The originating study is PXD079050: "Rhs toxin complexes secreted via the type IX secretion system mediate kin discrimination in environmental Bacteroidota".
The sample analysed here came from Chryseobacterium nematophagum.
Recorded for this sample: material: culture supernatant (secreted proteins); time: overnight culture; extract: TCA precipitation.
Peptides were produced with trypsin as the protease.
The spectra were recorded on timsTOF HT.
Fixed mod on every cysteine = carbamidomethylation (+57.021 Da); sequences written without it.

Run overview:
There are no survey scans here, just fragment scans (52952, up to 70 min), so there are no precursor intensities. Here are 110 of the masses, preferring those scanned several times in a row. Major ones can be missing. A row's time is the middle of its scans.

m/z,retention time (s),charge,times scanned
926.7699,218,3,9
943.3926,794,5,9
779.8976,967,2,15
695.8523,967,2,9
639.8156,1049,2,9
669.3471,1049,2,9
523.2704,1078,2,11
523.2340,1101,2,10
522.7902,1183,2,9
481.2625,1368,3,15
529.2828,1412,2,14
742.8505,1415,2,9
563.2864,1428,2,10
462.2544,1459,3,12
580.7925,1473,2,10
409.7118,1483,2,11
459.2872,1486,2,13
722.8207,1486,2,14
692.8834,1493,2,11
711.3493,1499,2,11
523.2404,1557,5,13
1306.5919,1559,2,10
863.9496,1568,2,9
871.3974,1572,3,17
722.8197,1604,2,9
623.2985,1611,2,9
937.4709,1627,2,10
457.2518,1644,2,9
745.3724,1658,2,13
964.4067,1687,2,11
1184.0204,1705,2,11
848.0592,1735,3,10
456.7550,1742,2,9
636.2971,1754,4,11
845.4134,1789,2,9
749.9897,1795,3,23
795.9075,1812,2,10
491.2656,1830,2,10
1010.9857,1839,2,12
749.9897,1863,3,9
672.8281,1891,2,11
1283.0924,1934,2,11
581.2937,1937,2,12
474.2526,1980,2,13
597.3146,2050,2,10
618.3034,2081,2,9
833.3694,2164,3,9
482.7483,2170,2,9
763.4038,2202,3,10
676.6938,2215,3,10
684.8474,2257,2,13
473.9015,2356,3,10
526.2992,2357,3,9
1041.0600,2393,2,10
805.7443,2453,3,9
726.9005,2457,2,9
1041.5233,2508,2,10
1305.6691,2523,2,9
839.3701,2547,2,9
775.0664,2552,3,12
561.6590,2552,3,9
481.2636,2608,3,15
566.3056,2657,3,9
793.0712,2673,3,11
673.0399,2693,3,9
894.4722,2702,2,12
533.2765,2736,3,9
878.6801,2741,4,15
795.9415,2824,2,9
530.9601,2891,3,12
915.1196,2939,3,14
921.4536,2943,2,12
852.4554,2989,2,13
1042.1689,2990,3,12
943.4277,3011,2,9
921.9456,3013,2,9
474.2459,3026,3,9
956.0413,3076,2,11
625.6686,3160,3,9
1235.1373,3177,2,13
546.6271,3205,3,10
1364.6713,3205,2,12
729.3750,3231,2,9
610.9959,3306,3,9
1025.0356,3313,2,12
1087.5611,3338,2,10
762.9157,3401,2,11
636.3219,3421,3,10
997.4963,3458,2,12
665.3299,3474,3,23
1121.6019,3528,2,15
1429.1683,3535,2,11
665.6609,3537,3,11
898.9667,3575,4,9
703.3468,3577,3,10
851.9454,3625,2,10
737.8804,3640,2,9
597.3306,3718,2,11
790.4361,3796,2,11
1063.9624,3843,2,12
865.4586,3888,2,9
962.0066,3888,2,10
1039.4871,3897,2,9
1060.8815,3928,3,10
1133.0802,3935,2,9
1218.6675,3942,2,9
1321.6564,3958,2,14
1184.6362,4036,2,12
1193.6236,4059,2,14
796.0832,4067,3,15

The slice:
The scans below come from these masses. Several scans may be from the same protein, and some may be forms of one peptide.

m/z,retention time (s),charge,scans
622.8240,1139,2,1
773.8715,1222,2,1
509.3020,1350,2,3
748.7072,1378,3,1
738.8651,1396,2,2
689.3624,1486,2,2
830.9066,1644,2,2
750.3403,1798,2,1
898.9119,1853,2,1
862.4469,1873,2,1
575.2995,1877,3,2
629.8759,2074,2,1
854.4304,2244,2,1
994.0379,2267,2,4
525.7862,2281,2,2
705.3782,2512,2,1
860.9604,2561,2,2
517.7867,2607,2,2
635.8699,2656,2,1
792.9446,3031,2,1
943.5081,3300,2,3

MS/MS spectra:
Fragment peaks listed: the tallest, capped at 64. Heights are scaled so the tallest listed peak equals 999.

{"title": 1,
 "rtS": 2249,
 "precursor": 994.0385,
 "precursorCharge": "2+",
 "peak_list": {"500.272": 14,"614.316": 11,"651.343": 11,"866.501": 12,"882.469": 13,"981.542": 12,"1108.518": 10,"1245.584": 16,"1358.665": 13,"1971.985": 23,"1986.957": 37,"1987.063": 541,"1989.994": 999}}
Peaks accounted for: {"b4": 500.27, "b8": 866.50, "precursor": 1987.06}
Putative peptide: IKEEPVAVAEITETTSAAK
How sure: 60%
Other candidates: anything else 40%
Protein: Transcription termination factor Rho (rho, A0A3M7LFZ2), if the peptide is right

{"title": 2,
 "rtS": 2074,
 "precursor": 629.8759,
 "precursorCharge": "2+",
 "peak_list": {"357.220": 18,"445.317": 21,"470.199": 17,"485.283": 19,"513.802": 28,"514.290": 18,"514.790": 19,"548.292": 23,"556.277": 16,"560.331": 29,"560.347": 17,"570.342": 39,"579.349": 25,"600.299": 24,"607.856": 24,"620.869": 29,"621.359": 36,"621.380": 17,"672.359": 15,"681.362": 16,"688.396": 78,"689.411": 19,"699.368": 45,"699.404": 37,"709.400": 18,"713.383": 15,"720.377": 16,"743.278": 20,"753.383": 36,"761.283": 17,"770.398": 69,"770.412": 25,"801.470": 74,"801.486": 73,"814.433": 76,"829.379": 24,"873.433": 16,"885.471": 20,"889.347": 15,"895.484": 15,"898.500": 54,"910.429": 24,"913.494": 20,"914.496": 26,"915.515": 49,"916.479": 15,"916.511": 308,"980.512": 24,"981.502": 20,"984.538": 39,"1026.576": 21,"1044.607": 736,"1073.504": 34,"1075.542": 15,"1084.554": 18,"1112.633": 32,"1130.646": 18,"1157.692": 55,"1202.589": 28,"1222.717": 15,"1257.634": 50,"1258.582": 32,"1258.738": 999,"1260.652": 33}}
Peaks accounted for: none
Putative peptide: unknown

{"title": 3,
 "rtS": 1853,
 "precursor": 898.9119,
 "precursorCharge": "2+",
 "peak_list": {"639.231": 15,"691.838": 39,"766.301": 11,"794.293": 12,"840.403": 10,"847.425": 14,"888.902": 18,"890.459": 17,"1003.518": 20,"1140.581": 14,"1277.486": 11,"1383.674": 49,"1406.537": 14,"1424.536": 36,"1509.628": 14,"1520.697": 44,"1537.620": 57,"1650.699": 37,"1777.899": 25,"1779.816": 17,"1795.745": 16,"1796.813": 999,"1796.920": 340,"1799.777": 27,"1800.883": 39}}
Peaks accounted for: {"y9": 1003.52, "y10": 1140.58, "y13": 1520.70, "b6": 794.29, "b11(2+)": 639.23, "b12": 1424.54, "b13": 1537.62, "b14": 1650.70, "a6": 766.30, "a13": 1509.63, "precursor": 1796.81}
Putative peptide: FEGCYHGHSDSFLIK
How sure: 90%
Other candidates: none found
Protein: Glutamate-1-semialdehyde 2,1-aminomutase (hemL, A0A3M7LBL9)

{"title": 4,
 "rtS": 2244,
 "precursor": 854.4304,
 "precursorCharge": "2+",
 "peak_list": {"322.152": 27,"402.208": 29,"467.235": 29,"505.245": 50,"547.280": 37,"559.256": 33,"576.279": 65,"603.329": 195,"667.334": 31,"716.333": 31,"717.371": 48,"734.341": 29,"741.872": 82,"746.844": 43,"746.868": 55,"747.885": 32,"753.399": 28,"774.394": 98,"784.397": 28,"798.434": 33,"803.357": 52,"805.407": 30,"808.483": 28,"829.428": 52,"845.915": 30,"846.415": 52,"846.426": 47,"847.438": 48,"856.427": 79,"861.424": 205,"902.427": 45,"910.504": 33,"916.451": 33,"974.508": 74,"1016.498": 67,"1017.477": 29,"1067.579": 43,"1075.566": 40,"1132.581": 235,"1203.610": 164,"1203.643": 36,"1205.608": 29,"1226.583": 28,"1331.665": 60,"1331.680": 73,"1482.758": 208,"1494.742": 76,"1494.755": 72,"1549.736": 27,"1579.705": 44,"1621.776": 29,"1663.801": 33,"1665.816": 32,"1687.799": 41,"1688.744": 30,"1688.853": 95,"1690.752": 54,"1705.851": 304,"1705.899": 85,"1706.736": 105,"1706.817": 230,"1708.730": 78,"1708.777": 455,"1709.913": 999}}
Peaks accounted for: {"y2": 322.15, "y5": 603.33, "y6": 717.37, "y7": 774.39, "y8": 861.42, "y9": 974.51, "y10": 1075.57, "y11": 1132.58, "y12": 1203.61, "y13": 1331.68, "y14": 1494.74, "y14(2+)": 747.89, "b5": 505.25, "b6": 576.28, "b8": 734.34, "b9": 847.44, "b6-17": 559.26, "b8-18": 716.33, "b9-18": 829.43, "b10-18": 916.45, "precursor-17(2+)": 845.92, "precursor-17(2+) M+1": 846.42}
Putative peptide: GGVYQAGTLSGNPLAM[Oxidation]R
How sure: 99%
Other candidates: none found
Protein: Glutamate-1-semialdehyde 2,1-aminomutase (hemL, A0A3M7LBL9)

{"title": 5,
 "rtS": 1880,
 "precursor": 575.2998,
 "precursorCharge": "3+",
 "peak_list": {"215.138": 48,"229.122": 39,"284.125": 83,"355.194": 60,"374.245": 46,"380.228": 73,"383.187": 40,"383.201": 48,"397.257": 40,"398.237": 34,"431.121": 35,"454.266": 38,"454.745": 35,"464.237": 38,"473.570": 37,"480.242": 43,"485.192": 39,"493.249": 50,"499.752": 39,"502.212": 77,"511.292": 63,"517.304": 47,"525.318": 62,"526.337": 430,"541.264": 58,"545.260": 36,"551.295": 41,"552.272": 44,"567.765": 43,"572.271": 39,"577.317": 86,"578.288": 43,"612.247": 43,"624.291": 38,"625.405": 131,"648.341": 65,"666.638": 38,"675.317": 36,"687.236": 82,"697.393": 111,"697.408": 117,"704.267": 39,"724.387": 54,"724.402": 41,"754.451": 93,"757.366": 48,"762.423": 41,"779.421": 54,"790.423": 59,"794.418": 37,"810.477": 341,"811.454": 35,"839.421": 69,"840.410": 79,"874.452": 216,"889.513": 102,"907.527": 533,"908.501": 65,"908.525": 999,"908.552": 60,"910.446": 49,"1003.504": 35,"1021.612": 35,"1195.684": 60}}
Peaks accounted for: {"y3": 397.26, "y4": 525.32, "y6": 697.39, "y7": 810.48, "y8": 907.53, "y8(2+)": 454.27, "b6": 704.27, "y3-17": 380.23, "y8-18": 889.51, "b4-17": 431.12, "b6-17": 687.24, "internal PLTAQH": 648.34}
Putative peptide: MNSDQQIPLTAQHLK
How sure: 90%
Other candidates: none found
Protein: Aerolysin family beta-barrel pore-forming toxin (D1632_08630, A0A3M7LCF7)

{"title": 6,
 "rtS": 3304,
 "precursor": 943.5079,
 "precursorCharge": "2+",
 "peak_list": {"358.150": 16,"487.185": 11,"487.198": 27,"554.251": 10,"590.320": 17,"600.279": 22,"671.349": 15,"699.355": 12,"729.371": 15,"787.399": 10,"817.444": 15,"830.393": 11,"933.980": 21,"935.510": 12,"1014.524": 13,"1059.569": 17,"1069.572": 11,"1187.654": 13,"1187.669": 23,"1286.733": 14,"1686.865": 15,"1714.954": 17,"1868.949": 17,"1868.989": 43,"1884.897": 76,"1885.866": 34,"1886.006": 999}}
Peaks accounted for: {"y6": 590.32, "y8": 817.44, "y10": 1059.57, "y11": 1187.67, "y12": 1286.73, "y15": 1714.95, "b3": 358.15, "b4": 487.20, "b5": 600.28, "b6": 699.36, "b9": 1069.57, "a6": 671.35, "precursor": 1886.01}
Putative peptide: NGWEIVKEINLLEGSGK
How sure: 90%
Other candidates: none found
Protein: Aerolysin family beta-barrel pore-forming toxin (D1632_08630, A0A3M7LCF7)

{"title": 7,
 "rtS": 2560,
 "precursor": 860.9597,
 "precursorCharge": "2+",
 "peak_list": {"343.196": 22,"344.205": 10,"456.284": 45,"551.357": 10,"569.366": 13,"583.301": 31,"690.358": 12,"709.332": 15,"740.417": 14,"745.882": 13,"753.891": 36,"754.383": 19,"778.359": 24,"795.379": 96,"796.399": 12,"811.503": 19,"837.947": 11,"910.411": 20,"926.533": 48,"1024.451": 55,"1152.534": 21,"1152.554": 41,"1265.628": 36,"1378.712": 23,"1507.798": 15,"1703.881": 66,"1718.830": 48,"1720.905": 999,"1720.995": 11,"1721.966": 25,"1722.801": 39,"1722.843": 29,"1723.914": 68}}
Peaks accounted for: {"y4": 583.30, "y6": 795.38, "y7": 910.41, "y8": 1024.45, "y9": 1152.53, "y10": 1265.63, "y11": 1378.71, "y12(2+)": 753.89, "b3": 343.20, "b4": 456.28, "b5": 569.37, "b7": 811.50, "b8": 926.53, "y6-17": 778.36, "b5-18": 551.36, "precursor": 1720.91}
Putative peptide: TLQIIKNDPDFFNR
How sure: 99%
Other candidates: none found
Protein: Glutamate-1-semialdehyde 2,1-aminomutase (hemL, A0A3M7LBL9)

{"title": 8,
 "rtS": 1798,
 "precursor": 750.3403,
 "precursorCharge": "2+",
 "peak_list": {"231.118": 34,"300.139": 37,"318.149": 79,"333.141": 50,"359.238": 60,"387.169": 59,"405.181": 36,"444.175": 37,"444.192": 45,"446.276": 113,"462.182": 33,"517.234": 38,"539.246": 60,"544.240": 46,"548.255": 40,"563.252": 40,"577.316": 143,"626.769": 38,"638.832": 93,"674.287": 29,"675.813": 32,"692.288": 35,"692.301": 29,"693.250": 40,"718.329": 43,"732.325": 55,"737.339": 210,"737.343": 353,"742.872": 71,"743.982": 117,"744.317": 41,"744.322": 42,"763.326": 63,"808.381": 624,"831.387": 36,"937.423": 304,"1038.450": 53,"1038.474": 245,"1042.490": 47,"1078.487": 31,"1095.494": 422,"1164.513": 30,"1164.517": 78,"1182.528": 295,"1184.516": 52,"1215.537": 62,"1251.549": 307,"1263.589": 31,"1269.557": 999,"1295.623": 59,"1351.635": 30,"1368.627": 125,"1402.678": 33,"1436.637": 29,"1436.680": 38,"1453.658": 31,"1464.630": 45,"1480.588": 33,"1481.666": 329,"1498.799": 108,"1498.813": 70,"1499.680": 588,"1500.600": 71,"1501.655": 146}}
Peaks accounted for: {"y3": 359.24, "y4": 446.28, "y5": 577.32, "y6": 737.34, "y7": 808.38, "y8": 937.42, "y9": 1038.47, "y10": 1095.49, "y10(2+)": 548.26, "y11": 1182.53, "y12": 1269.56, "y13": 1368.63, "b2": 231.12, "b3": 318.15, "b4": 405.18, "b6": 563.25, "b7": 692.29, "b8": 763.33, "y10-18(2+)": 539.25, "y11-18": 1164.51, "y12-18": 1251.55, "y12-17(2+)": 626.77, "y13-18(2+)": 675.81, "b3-18": 300.14, "b4-18": 387.17, "b5-18": 444.19, "b7-18": 674.29, "internal SSGT": 333.14}
Putative peptide: MVSSGTEACMSAIR
How sure: 99%
Other candidates: none found
Protein: Glutamate-1-semialdehyde 2,1-aminomutase (hemL, A0A3M7LBL9)

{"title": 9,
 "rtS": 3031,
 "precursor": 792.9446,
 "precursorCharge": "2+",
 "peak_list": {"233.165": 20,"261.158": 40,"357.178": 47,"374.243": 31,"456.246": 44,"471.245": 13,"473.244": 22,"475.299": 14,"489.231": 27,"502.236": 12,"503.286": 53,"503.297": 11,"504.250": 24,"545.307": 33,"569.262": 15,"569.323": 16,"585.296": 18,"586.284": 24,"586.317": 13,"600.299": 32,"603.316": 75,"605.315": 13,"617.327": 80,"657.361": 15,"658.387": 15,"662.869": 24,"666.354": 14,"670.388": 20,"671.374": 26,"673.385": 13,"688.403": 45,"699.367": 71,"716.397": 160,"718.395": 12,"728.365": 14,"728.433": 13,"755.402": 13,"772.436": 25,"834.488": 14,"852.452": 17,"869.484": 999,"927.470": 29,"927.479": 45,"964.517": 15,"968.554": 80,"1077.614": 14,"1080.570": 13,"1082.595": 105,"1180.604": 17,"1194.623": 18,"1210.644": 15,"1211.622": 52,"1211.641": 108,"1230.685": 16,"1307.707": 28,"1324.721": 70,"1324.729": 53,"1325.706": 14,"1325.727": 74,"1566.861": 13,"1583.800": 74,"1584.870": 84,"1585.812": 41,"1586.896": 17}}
Peaks accounted for: {"y4": 545.31, "y5": 658.39, "y6": 772.44, "y7": 869.48, "y8": 968.55, "y9": 1082.60, "y10": 1211.64, "y11": 1324.72, "y11(2+)": 662.87, "b2": 261.16, "b3": 374.24, "b4": 503.29, "b5": 617.33, "b6": 716.40, "b8": 927.48, "y6-17": 755.40, "y7-17": 852.45, "y10-17": 1194.62, "y11-17": 1307.71, "b5-17": 600.30, "b6-17": 699.37, "a2": 233.17, "a6": 688.40, "precursor": 1584.87, "internal IEN": 357.18, "internal IENV": 456.25, "y11 M+1": 1325.73}
Putative peptide: FIIENVPNIEQIR
How sure: 99%
Other candidates: none found
Protein: Glutamate-1-semialdehyde 2,1-aminomutase (hemL, A0A3M7LBL9)

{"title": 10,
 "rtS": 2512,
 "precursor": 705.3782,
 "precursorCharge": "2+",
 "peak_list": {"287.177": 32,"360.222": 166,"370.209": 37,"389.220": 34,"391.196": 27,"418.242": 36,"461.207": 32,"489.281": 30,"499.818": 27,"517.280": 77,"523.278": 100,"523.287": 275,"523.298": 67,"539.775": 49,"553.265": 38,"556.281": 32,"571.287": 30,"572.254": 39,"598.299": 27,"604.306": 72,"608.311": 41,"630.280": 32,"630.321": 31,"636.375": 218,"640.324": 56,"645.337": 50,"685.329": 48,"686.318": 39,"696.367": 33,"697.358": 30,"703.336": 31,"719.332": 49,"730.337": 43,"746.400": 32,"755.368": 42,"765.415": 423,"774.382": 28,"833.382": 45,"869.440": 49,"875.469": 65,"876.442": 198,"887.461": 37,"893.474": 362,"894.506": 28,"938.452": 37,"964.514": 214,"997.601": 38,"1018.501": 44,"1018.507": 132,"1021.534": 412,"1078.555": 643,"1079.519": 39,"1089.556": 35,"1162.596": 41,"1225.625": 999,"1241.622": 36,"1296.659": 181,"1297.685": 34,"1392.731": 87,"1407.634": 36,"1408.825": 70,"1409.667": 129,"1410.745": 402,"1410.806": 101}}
Peaks accounted for: {"y3": 360.22, "y4": 523.29, "y5": 636.38, "y6": 765.42, "y7": 893.47, "y8": 964.51, "y9": 1021.53, "y10": 1078.56, "y10(2+)": 539.78, "y11": 1225.63, "y12": 1296.66, "b4": 389.22, "b6": 517.28, "b7": 645.34, "b8": 774.38, "b9": 887.46, "y7-18": 875.47, "y7-17": 876.44, "y11-18(2+)": 604.31, "y12-17(2+)": 640.32, "a6": 489.28, "precursor-18(2+)": 696.37, "internal LYN": 391.20}
Putative peptide: LAFGGAQELYNVK
How sure: 99%
Other candidates: none found
Protein: Glutamate-1-semialdehyde 2,1-aminomutase (hemL, A0A3M7LBL9)

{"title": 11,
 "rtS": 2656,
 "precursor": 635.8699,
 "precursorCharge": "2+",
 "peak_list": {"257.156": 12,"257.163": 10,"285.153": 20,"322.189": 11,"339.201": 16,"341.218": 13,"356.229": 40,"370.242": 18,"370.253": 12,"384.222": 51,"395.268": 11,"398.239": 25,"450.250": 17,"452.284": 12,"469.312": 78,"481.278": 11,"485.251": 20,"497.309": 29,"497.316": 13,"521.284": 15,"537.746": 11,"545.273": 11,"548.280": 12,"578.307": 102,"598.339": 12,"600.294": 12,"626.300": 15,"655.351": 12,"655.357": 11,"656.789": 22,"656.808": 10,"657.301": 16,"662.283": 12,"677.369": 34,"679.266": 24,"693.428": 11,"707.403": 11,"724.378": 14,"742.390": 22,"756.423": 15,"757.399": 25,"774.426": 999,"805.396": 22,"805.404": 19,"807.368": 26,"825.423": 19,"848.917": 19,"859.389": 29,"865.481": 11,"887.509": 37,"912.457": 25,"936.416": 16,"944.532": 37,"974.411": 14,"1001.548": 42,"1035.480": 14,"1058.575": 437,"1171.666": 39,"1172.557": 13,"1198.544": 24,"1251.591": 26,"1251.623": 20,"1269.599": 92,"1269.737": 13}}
Peaks accounted for: {"y4": 450.25, "y5": 521.28, "y6": 578.31, "y7": 677.37, "y8": 774.43, "y9": 887.51, "y10": 944.53, "y11": 1001.55, "y12": 1058.58, "y13": 1171.67, "b5": 384.22, "b6": 497.31, "b8": 693.43, "y8-17": 757.40, "a5": 356.23, "a6": 469.31, "internal IGGG": 285.15}
Putative peptide: VIGGGLPVGAFAGR
How sure: 99%
Other candidates: none found
Protein: Glutamate-1-semialdehyde 2,1-aminomutase (hemL, A0A3M7LBL9)
Likely also present: LAHYIGSTSALLNYVEKEDCQK (4+, m/z 635.57): b3 322.19, b4 485.25, b5 598.34, b6 655.36, b7 742.39, y6 807.37, y7 936.42, y8 1035.48, y9 1198.54

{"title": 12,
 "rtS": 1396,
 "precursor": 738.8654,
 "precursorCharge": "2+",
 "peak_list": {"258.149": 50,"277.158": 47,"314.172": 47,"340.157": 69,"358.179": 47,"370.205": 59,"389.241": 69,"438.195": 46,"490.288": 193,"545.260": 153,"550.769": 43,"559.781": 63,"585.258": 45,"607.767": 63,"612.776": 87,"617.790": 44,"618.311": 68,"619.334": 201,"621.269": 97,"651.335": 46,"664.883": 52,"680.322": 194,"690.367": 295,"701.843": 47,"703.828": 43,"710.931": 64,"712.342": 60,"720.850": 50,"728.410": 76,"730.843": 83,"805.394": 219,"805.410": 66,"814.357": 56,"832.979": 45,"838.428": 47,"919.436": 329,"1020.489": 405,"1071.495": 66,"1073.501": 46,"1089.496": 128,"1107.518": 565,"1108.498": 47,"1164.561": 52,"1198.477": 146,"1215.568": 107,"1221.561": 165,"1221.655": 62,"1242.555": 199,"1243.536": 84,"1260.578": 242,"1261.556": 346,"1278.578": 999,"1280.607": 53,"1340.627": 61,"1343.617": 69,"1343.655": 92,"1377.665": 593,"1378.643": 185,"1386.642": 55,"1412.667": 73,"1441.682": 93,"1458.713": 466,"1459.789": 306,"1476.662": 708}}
Peaks accounted for: {"y3": 389.24, "y4": 490.29, "y5": 619.33, "y6": 690.37, "y7": 805.39, "y8": 919.44, "y9": 1020.49, "y10": 1107.52, "y11": 1221.56, "y12": 1278.58, "y13": 1377.67, "b4": 370.21, "y2-18": 258.15, "y10-18": 1089.50, "y10-18(2+)": 545.26, "y12-18": 1260.58, "y12-17": 1261.56, "y13-18(2+)": 680.32}
Putative peptide: VVGNSTNDAETLEK
How sure: 99%
Other candidates: none found
Protein: Transcription termination factor Rho (rho, A0A3M7LFZ2)

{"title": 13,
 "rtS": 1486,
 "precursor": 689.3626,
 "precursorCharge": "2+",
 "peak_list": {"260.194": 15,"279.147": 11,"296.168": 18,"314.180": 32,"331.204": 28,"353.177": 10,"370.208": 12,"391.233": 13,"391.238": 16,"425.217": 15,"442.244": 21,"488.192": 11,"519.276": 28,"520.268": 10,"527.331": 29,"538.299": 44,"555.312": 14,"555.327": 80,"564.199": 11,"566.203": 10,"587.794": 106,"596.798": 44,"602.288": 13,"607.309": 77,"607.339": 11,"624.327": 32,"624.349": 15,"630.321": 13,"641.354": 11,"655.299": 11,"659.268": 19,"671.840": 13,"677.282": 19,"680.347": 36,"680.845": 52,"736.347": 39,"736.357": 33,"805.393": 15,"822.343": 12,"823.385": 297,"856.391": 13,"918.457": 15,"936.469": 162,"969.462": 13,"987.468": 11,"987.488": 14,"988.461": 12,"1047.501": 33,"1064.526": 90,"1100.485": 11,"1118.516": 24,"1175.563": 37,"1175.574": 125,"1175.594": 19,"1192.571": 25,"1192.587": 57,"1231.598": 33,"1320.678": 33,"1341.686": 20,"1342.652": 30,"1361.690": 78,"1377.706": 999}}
Peaks accounted for: {"y2": 260.19, "y3": 391.24, "y5": 607.31, "y6": 736.36, "y7": 823.39, "y8": 936.47, "y9": 1064.53, "y10": 1192.59, "y10(2+)": 596.80, "y11": 1320.68, "b3": 314.18, "b4": 442.24, "b5": 555.33, "b9": 987.47, "b10": 1118.52, "b11": 1231.60, "y8-18": 918.46, "y9-17": 1047.50, "y10-17": 1175.56, "y10-18(2+)": 587.79, "b3-18": 296.17, "b4-17": 425.22, "b5-17": 538.30, "b6-18": 624.35, "b9-18": 969.46, "b10-18": 1100.49, "a5": 527.33, "precursor-18(2+)": 680.35, "precursor-17(2+)": 680.85, "precursor": 1377.71, "internal QQL": 370.21}
Putative peptide: GKQQLSESEMLK
How sure: 99%
Other candidates: none found
Protein: Aerolysin family beta-barrel pore-forming toxin (D1632_08630, A0A3M7LCF7)

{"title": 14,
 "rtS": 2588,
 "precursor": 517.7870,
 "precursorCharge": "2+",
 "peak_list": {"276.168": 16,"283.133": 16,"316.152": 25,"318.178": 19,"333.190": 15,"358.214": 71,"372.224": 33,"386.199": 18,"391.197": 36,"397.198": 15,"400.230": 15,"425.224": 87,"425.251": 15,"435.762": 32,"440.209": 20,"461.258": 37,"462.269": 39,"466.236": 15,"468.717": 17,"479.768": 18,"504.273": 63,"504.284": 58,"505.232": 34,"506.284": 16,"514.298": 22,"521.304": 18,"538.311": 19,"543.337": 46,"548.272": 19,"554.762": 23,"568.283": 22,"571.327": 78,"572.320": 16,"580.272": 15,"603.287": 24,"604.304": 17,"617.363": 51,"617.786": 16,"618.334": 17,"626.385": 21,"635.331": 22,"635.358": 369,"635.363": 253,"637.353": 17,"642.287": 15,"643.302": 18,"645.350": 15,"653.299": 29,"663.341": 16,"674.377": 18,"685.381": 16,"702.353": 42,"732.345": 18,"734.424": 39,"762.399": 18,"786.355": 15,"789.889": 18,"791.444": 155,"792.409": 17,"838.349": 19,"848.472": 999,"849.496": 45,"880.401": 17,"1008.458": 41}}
Peaks accounted for: {"y3": 425.22, "y4": 538.31, "y5": 635.36, "y5(2+)": 318.18, "y6": 734.42, "y7": 791.44, "y8": 848.47, "y5-17": 618.33, "internal PIF": 358.21}
Putative peptide: SVGGVPIFMK
How sure: 99%
Other candidates: none found
Protein: Glutamate-1-semialdehyde 2,1-aminomutase (hemL, A0A3M7LBL9)

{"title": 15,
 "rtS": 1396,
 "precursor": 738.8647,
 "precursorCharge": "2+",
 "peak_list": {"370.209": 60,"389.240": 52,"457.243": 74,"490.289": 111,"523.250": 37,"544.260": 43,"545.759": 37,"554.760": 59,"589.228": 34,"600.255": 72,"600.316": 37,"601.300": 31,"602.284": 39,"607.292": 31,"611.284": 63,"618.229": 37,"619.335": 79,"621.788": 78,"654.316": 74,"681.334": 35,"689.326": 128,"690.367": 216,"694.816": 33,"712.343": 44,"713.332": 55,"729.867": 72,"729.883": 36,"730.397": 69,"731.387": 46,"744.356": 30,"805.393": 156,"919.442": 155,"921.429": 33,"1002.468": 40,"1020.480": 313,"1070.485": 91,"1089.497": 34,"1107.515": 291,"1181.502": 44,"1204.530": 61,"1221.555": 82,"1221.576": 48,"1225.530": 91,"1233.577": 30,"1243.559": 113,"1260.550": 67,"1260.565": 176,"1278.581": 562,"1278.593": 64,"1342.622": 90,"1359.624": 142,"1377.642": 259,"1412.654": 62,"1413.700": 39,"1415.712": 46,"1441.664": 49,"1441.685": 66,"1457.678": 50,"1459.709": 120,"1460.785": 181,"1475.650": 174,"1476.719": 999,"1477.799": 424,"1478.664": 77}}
Same precursor as scan 12 and at about the same time. Shared peaks include that scan's y6, y7, y8, y9, y10, y11, y12 and y13.
Peaks accounted for: {"y3": 389.24, "y4": 490.29, "y5": 619.34, "y6": 690.37, "y7": 805.39, "y8": 919.44, "y9": 1020.48, "y10": 1107.52, "y11": 1221.56, "y11(2+)": 611.28, "y12": 1278.58, "y13": 1377.64, "y13(2+)": 689.33, "b4": 370.21, "b5": 457.24, "y9-18": 1002.47, "y10-18": 1089.50, "y11-17": 1204.53, "y11-18(2+)": 602.28, "y12-18": 1260.57, "y13-18": 1359.62, "b7-18": 654.32, "b11-18": 1070.49, "precursor-18(2+)": 729.87, "precursor": 1476.72}
Putative peptide: VVGNSTNDAETLEK
How sure: 99%
Other candidates: none found
Protein: Transcription termination factor Rho (rho, A0A3M7LFZ2)

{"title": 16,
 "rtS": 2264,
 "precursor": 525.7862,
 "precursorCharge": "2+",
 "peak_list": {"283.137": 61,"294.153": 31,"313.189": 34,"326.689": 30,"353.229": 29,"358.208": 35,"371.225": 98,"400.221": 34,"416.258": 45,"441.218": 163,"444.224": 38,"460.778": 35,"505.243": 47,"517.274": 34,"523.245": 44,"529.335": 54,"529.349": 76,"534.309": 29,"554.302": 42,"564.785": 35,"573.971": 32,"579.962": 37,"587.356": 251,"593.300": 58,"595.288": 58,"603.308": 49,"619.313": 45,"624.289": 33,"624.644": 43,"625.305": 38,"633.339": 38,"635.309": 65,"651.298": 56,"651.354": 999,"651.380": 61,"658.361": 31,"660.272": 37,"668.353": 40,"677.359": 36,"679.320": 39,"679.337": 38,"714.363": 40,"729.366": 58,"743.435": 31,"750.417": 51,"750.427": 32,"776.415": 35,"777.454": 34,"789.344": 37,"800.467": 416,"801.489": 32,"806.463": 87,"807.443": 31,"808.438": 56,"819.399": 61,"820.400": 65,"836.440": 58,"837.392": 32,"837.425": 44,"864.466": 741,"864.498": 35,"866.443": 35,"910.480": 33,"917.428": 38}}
Compared with scan 14, the neutral mass is about 16.00 Da heavier. Moved by the same mass: scan 14's y3 to 441.22, y4 to 554.30, y5 to 651.35, y6 to 750.43, y7 to 807.44.
Peaks accounted for: {"y2": 294.15, "y3": 441.22, "y4": 554.30, "y5": 651.35, "y6": 750.43, "y7": 807.44, "y8": 864.47, "b5": 400.22, "y5-64": 587.36, "y8-64": 800.47, "b4-18": 283.14, "precursor-17(2+)": 517.27, "internal VGGV": 313.19}
Putative peptide: SVGGVPIFM[Oxidation]K
How sure: 99%
Other candidates: none found
Protein: Glutamate-1-semialdehyde 2,1-aminomutase (hemL, A0A3M7LBL9)

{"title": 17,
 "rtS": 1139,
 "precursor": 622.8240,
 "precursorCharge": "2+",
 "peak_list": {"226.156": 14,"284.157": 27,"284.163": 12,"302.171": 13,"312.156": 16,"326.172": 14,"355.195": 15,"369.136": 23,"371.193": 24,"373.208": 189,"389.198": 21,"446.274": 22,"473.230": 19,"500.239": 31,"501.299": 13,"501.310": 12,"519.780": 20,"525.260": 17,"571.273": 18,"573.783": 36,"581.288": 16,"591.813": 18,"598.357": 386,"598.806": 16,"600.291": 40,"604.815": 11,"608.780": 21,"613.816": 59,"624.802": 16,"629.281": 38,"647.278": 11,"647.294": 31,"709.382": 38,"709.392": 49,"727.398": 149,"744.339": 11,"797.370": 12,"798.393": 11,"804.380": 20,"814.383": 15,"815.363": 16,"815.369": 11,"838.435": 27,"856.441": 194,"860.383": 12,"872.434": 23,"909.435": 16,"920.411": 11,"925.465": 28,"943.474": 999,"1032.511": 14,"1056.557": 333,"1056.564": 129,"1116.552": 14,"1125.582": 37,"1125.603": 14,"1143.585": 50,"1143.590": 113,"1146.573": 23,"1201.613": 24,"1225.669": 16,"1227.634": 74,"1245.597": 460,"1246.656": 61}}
Peaks accounted for: {"y3": 373.21, "y4": 501.30, "y5": 598.36, "y6": 727.40, "y7": 856.44, "y8": 943.47, "y9": 1056.56, "y10": 1143.59, "b3": 302.17, "b6": 647.29, "b7": 744.34, "b8": 872.43, "y3-18": 355.20, "y6-18": 709.39, "y7-18": 838.44, "y8-18": 925.47, "y9-18(2+)": 519.78, "y10-18": 1125.58, "b3-18": 284.16, "b4-18": 371.19, "b5-18": 500.24, "b6-18": 629.28, "precursor-18(2+)": 613.82, "internal PK": 226.16}
Putative peptide: TSISEEPKPEK
How sure: 99%
Other candidates: none found
Protein: Transcription termination factor Rho (rho, A0A3M7LFZ2)

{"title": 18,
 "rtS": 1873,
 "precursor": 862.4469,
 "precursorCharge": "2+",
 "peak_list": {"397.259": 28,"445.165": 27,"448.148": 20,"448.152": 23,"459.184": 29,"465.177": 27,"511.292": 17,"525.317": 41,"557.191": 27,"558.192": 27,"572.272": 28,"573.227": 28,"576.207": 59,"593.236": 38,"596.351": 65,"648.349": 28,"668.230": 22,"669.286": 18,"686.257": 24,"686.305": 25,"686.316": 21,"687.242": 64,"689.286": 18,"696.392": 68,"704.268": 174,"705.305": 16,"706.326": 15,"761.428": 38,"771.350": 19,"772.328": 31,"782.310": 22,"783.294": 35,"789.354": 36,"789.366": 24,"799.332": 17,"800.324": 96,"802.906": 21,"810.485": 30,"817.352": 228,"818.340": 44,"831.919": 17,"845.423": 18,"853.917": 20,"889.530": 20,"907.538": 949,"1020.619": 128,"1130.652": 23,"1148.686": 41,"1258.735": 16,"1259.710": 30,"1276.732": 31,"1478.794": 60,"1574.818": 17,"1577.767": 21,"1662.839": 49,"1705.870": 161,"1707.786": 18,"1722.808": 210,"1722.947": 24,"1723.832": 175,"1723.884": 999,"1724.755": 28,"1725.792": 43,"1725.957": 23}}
Same neutral mass as scan 5, in a different charge state and at about the same time. The peaks in common include that scan's b6, y3, y4, y7 and y8.
Peaks accounted for: {"y3": 397.26, "y4": 525.32, "y5": 596.35, "y7": 810.49, "y8": 907.54, "y9": 1020.62, "y10": 1148.69, "y11": 1276.73, "y12(2+)": 696.39, "y13": 1478.79, "b4": 448.15, "b5": 576.21, "b6": 704.27, "b7": 817.35, "b14": 1577.77, "y8-18": 889.53, "y10-18": 1130.65, "y11-18": 1258.74, "y11-17": 1259.71, "y14-18": 1574.82, "b5-18": 558.19, "b6-18": 686.26, "b6-17": 687.24, "b7-18": 799.33, "b7-17": 800.32, "a7": 789.35, "precursor-17(2+)": 853.92, "precursor": 1723.88, "internal NSDQ": 445.17, "internal SDQQ": 459.18, "internal PLTAQH": 648.35}
Putative peptide: MNSDQQIPLTAQHLK
How sure: 99%
Other candidates: none found
Protein: Aerolysin family beta-barrel pore-forming toxin (D1632_08630, A0A3M7LCF7)

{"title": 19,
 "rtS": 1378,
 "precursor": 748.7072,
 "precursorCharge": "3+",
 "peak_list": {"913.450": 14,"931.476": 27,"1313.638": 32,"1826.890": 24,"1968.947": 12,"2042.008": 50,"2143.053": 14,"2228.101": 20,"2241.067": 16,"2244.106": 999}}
Peaks accounted for: {"y8": 931.48, "y16": 1826.89, "y18": 2042.01, "y19": 2143.05, "b12": 1313.64, "b18": 1968.95, "precursor": 2244.11}
Putative peptide: TTSKAELQTHSEPQITTDEK
How sure: 90%
Other candidates: none found
Protein: Secretion system C-terminal sorting domain-containing protein (D1632_10725, A0A3M7LDD8)

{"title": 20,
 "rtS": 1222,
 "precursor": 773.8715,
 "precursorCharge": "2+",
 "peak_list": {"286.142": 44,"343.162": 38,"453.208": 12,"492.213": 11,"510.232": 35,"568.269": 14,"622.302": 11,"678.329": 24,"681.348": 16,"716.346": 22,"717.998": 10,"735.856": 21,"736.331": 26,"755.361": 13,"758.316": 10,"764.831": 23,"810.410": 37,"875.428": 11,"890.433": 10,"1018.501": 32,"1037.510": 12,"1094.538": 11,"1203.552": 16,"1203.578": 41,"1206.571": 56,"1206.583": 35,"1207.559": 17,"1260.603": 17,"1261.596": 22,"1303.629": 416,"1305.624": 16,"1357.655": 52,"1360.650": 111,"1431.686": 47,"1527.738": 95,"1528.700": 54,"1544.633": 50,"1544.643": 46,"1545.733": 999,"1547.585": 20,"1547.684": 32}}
Peaks accounted for: {"y11": 1261.60, "y13": 1431.69, "y13(2+)": 716.35, "b3": 286.14, "y11-18(2+)": 622.30}
Putative peptide: DLGYDISSSYGKNK
How sure: 60%
Other candidates: anything else 40%
Protein: Aerolysin family beta-barrel pore-forming toxin (D1632_08630, A0A3M7LCF7), if the peptide is right

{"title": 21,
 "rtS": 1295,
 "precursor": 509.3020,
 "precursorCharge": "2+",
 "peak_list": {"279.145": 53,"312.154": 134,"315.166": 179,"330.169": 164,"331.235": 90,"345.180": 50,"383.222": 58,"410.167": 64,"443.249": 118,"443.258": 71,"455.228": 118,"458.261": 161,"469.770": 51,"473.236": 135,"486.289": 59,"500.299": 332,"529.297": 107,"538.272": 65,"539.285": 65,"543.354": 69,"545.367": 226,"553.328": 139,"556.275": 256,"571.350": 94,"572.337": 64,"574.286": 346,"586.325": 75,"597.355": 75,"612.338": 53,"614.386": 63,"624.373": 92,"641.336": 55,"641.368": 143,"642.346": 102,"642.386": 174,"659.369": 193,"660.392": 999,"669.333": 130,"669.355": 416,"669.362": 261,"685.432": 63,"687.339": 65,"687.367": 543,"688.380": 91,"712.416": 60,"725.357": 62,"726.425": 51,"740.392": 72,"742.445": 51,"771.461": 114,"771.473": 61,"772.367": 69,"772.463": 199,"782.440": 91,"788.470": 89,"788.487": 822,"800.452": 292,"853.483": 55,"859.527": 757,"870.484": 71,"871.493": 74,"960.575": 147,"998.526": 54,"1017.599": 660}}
Peaks accounted for: {"y3": 331.24, "y5": 545.37, "y6": 660.39, "y7": 788.49, "y8": 859.53, "y9": 960.58, "b5": 473.24, "b6": 574.29, "b7": 687.37, "b8": 800.45, "b9": 871.49, "y6-18": 642.39, "y7-17": 771.46, "b5-18": 455.23, "b6-18": 556.28, "b7-18": 669.36, "b8-18": 782.44, "b9-18": 853.48, "a7": 659.37, "a8": 772.46, "precursor-18(2+)": 500.30, "precursor": 1017.60, "internal DTL-18": 312.15, "internal AKD": 315.17, "internal DTL": 330.17, "internal KDT": 345.18, "internal DTLL": 443.25, "internal KDTL": 458.26}
Putative peptide: GTAKDTLLAK
How sure: 99%
Other candidates: none found
Protein: Glutamate-1-semialdehyde 2,1-aminomutase (hemL, A0A3M7LBL9)

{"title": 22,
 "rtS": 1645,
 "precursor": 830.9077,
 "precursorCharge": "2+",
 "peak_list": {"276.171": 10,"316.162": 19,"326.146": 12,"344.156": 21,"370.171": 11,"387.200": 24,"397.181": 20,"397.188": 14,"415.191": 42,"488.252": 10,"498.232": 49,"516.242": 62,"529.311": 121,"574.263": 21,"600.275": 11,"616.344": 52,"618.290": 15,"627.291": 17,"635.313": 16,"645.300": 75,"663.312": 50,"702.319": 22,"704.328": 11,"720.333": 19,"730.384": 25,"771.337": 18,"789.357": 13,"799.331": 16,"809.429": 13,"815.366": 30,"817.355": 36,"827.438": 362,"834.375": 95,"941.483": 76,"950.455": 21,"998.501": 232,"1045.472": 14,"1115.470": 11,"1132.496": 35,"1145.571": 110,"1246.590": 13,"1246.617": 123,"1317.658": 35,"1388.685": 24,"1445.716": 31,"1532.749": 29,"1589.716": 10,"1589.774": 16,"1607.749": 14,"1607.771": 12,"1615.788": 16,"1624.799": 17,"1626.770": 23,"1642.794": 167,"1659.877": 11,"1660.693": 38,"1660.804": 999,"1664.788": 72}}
Peaks accounted for: {"y2": 276.17, "y5": 529.31, "y6": 616.34, "y7": 730.38, "y8": 827.44, "y9": 941.48, "y10": 998.50, "y11": 1145.57, "y12": 1246.62, "y13": 1317.66, "y14": 1388.69, "y15": 1445.72, "y16": 1532.75, "y17": 1589.77, "b5": 344.16, "b6": 415.19, "b7": 516.24, "b8": 663.31, "b9": 720.33, "b10": 834.38, "b12": 1045.47, "b13": 1132.50, "y8-18": 809.43, "b5-18": 326.15, "b6-18": 397.18, "b7-18": 498.23, "b8-18": 645.30, "b9-18": 702.32, "b10-17": 817.36, "b13-17": 1115.47, "a5": 316.16, "a6": 387.20, "a8": 635.31, "precursor": 1660.80}
Putative peptide: AGSGAATFGNPNSPGVTR
How sure: 99%
Other candidates: none found
Protein: Glutamate-1-semialdehyde 2,1-aminomutase (hemL, A0A3M7LBL9)

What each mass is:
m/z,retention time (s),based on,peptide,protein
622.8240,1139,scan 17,TSISEEPKPEK,rho
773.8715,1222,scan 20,DLGYDISSSYGKNK (uncertain),"Aerolysin family beta-barrel pore-forming toxin (A0A3M7LCF7), if the peptide is right"
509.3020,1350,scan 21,GTAKDTLLAK,hemL
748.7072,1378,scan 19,TTSKAELQTHSEPQITTDEK,Secretion system C-terminal sorting domain-containing protein (A0A3M7LDD8)
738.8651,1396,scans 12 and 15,VVGNSTNDAETLEK,rho
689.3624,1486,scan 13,GKQQLSESEMLK,Aerolysin family beta-barrel pore-forming toxin (A0A3M7LCF7)
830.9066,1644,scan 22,AGSGAATFGNPNSPGVTR,hemL
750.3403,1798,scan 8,MVSSGTEACMSAIR,hemL
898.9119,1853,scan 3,FEGCYHGHSDSFLIK,hemL
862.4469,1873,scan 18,MNSDQQIPLTAQHLK,Aerolysin family beta-barrel pore-forming toxin (A0A3M7LCF7)
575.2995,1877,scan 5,MNSDQQIPLTAQHLK,Aerolysin family beta-barrel pore-forming toxin (A0A3M7LCF7)
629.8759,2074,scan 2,unlabelled,-
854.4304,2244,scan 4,GGVYQAGTLSGNPLAM[Oxidation]R,hemL
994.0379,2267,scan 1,IKEEPVAVAEITETTSAAK (uncertain),"rho, if the peptide is right"
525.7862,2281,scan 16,SVGGVPIFM[Oxidation]K,hemL
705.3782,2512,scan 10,LAFGGAQELYNVK,hemL
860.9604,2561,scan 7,TLQIIKNDPDFFNR,hemL
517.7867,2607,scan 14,SVGGVPIFMK,hemL
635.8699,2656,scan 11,VIGGGLPVGAFAGR,hemL
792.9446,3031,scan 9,FIIENVPNIEQIR,hemL
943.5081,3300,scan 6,NGWEIVKEINLLEGSGK,Aerolysin family beta-barrel pore-forming toxin (A0A3M7LCF7)

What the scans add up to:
- Scans 3, 4, 7, 8, 9, 10, 11, 14, 16, 21 and 22: 10 peptides of Glutamate-1-semialdehyde 2,1-aminomutase (hemL, A0A3M7LBL9). These scans cover residues 30-39, 100-126, 140-182, 247-259, 268-281, 292-308 and 313-326 of its 427 residues.
- Scans 5, 6, 13 and 18: 3 peptides of Aerolysin family beta-barrel pore-forming toxin (D1632_08630, A0A3M7LCF7). These scans cover residues 35-63 and 74-88 of its 330 residues. Scan 20 may belong here too.
- Scans 12, 15 and 17: 2 peptides of Transcription termination factor Rho (rho, A0A3M7LFZ2). These scans cover residues 106-116 and 143-156 of its 617 residues. Scan 1 may belong here too.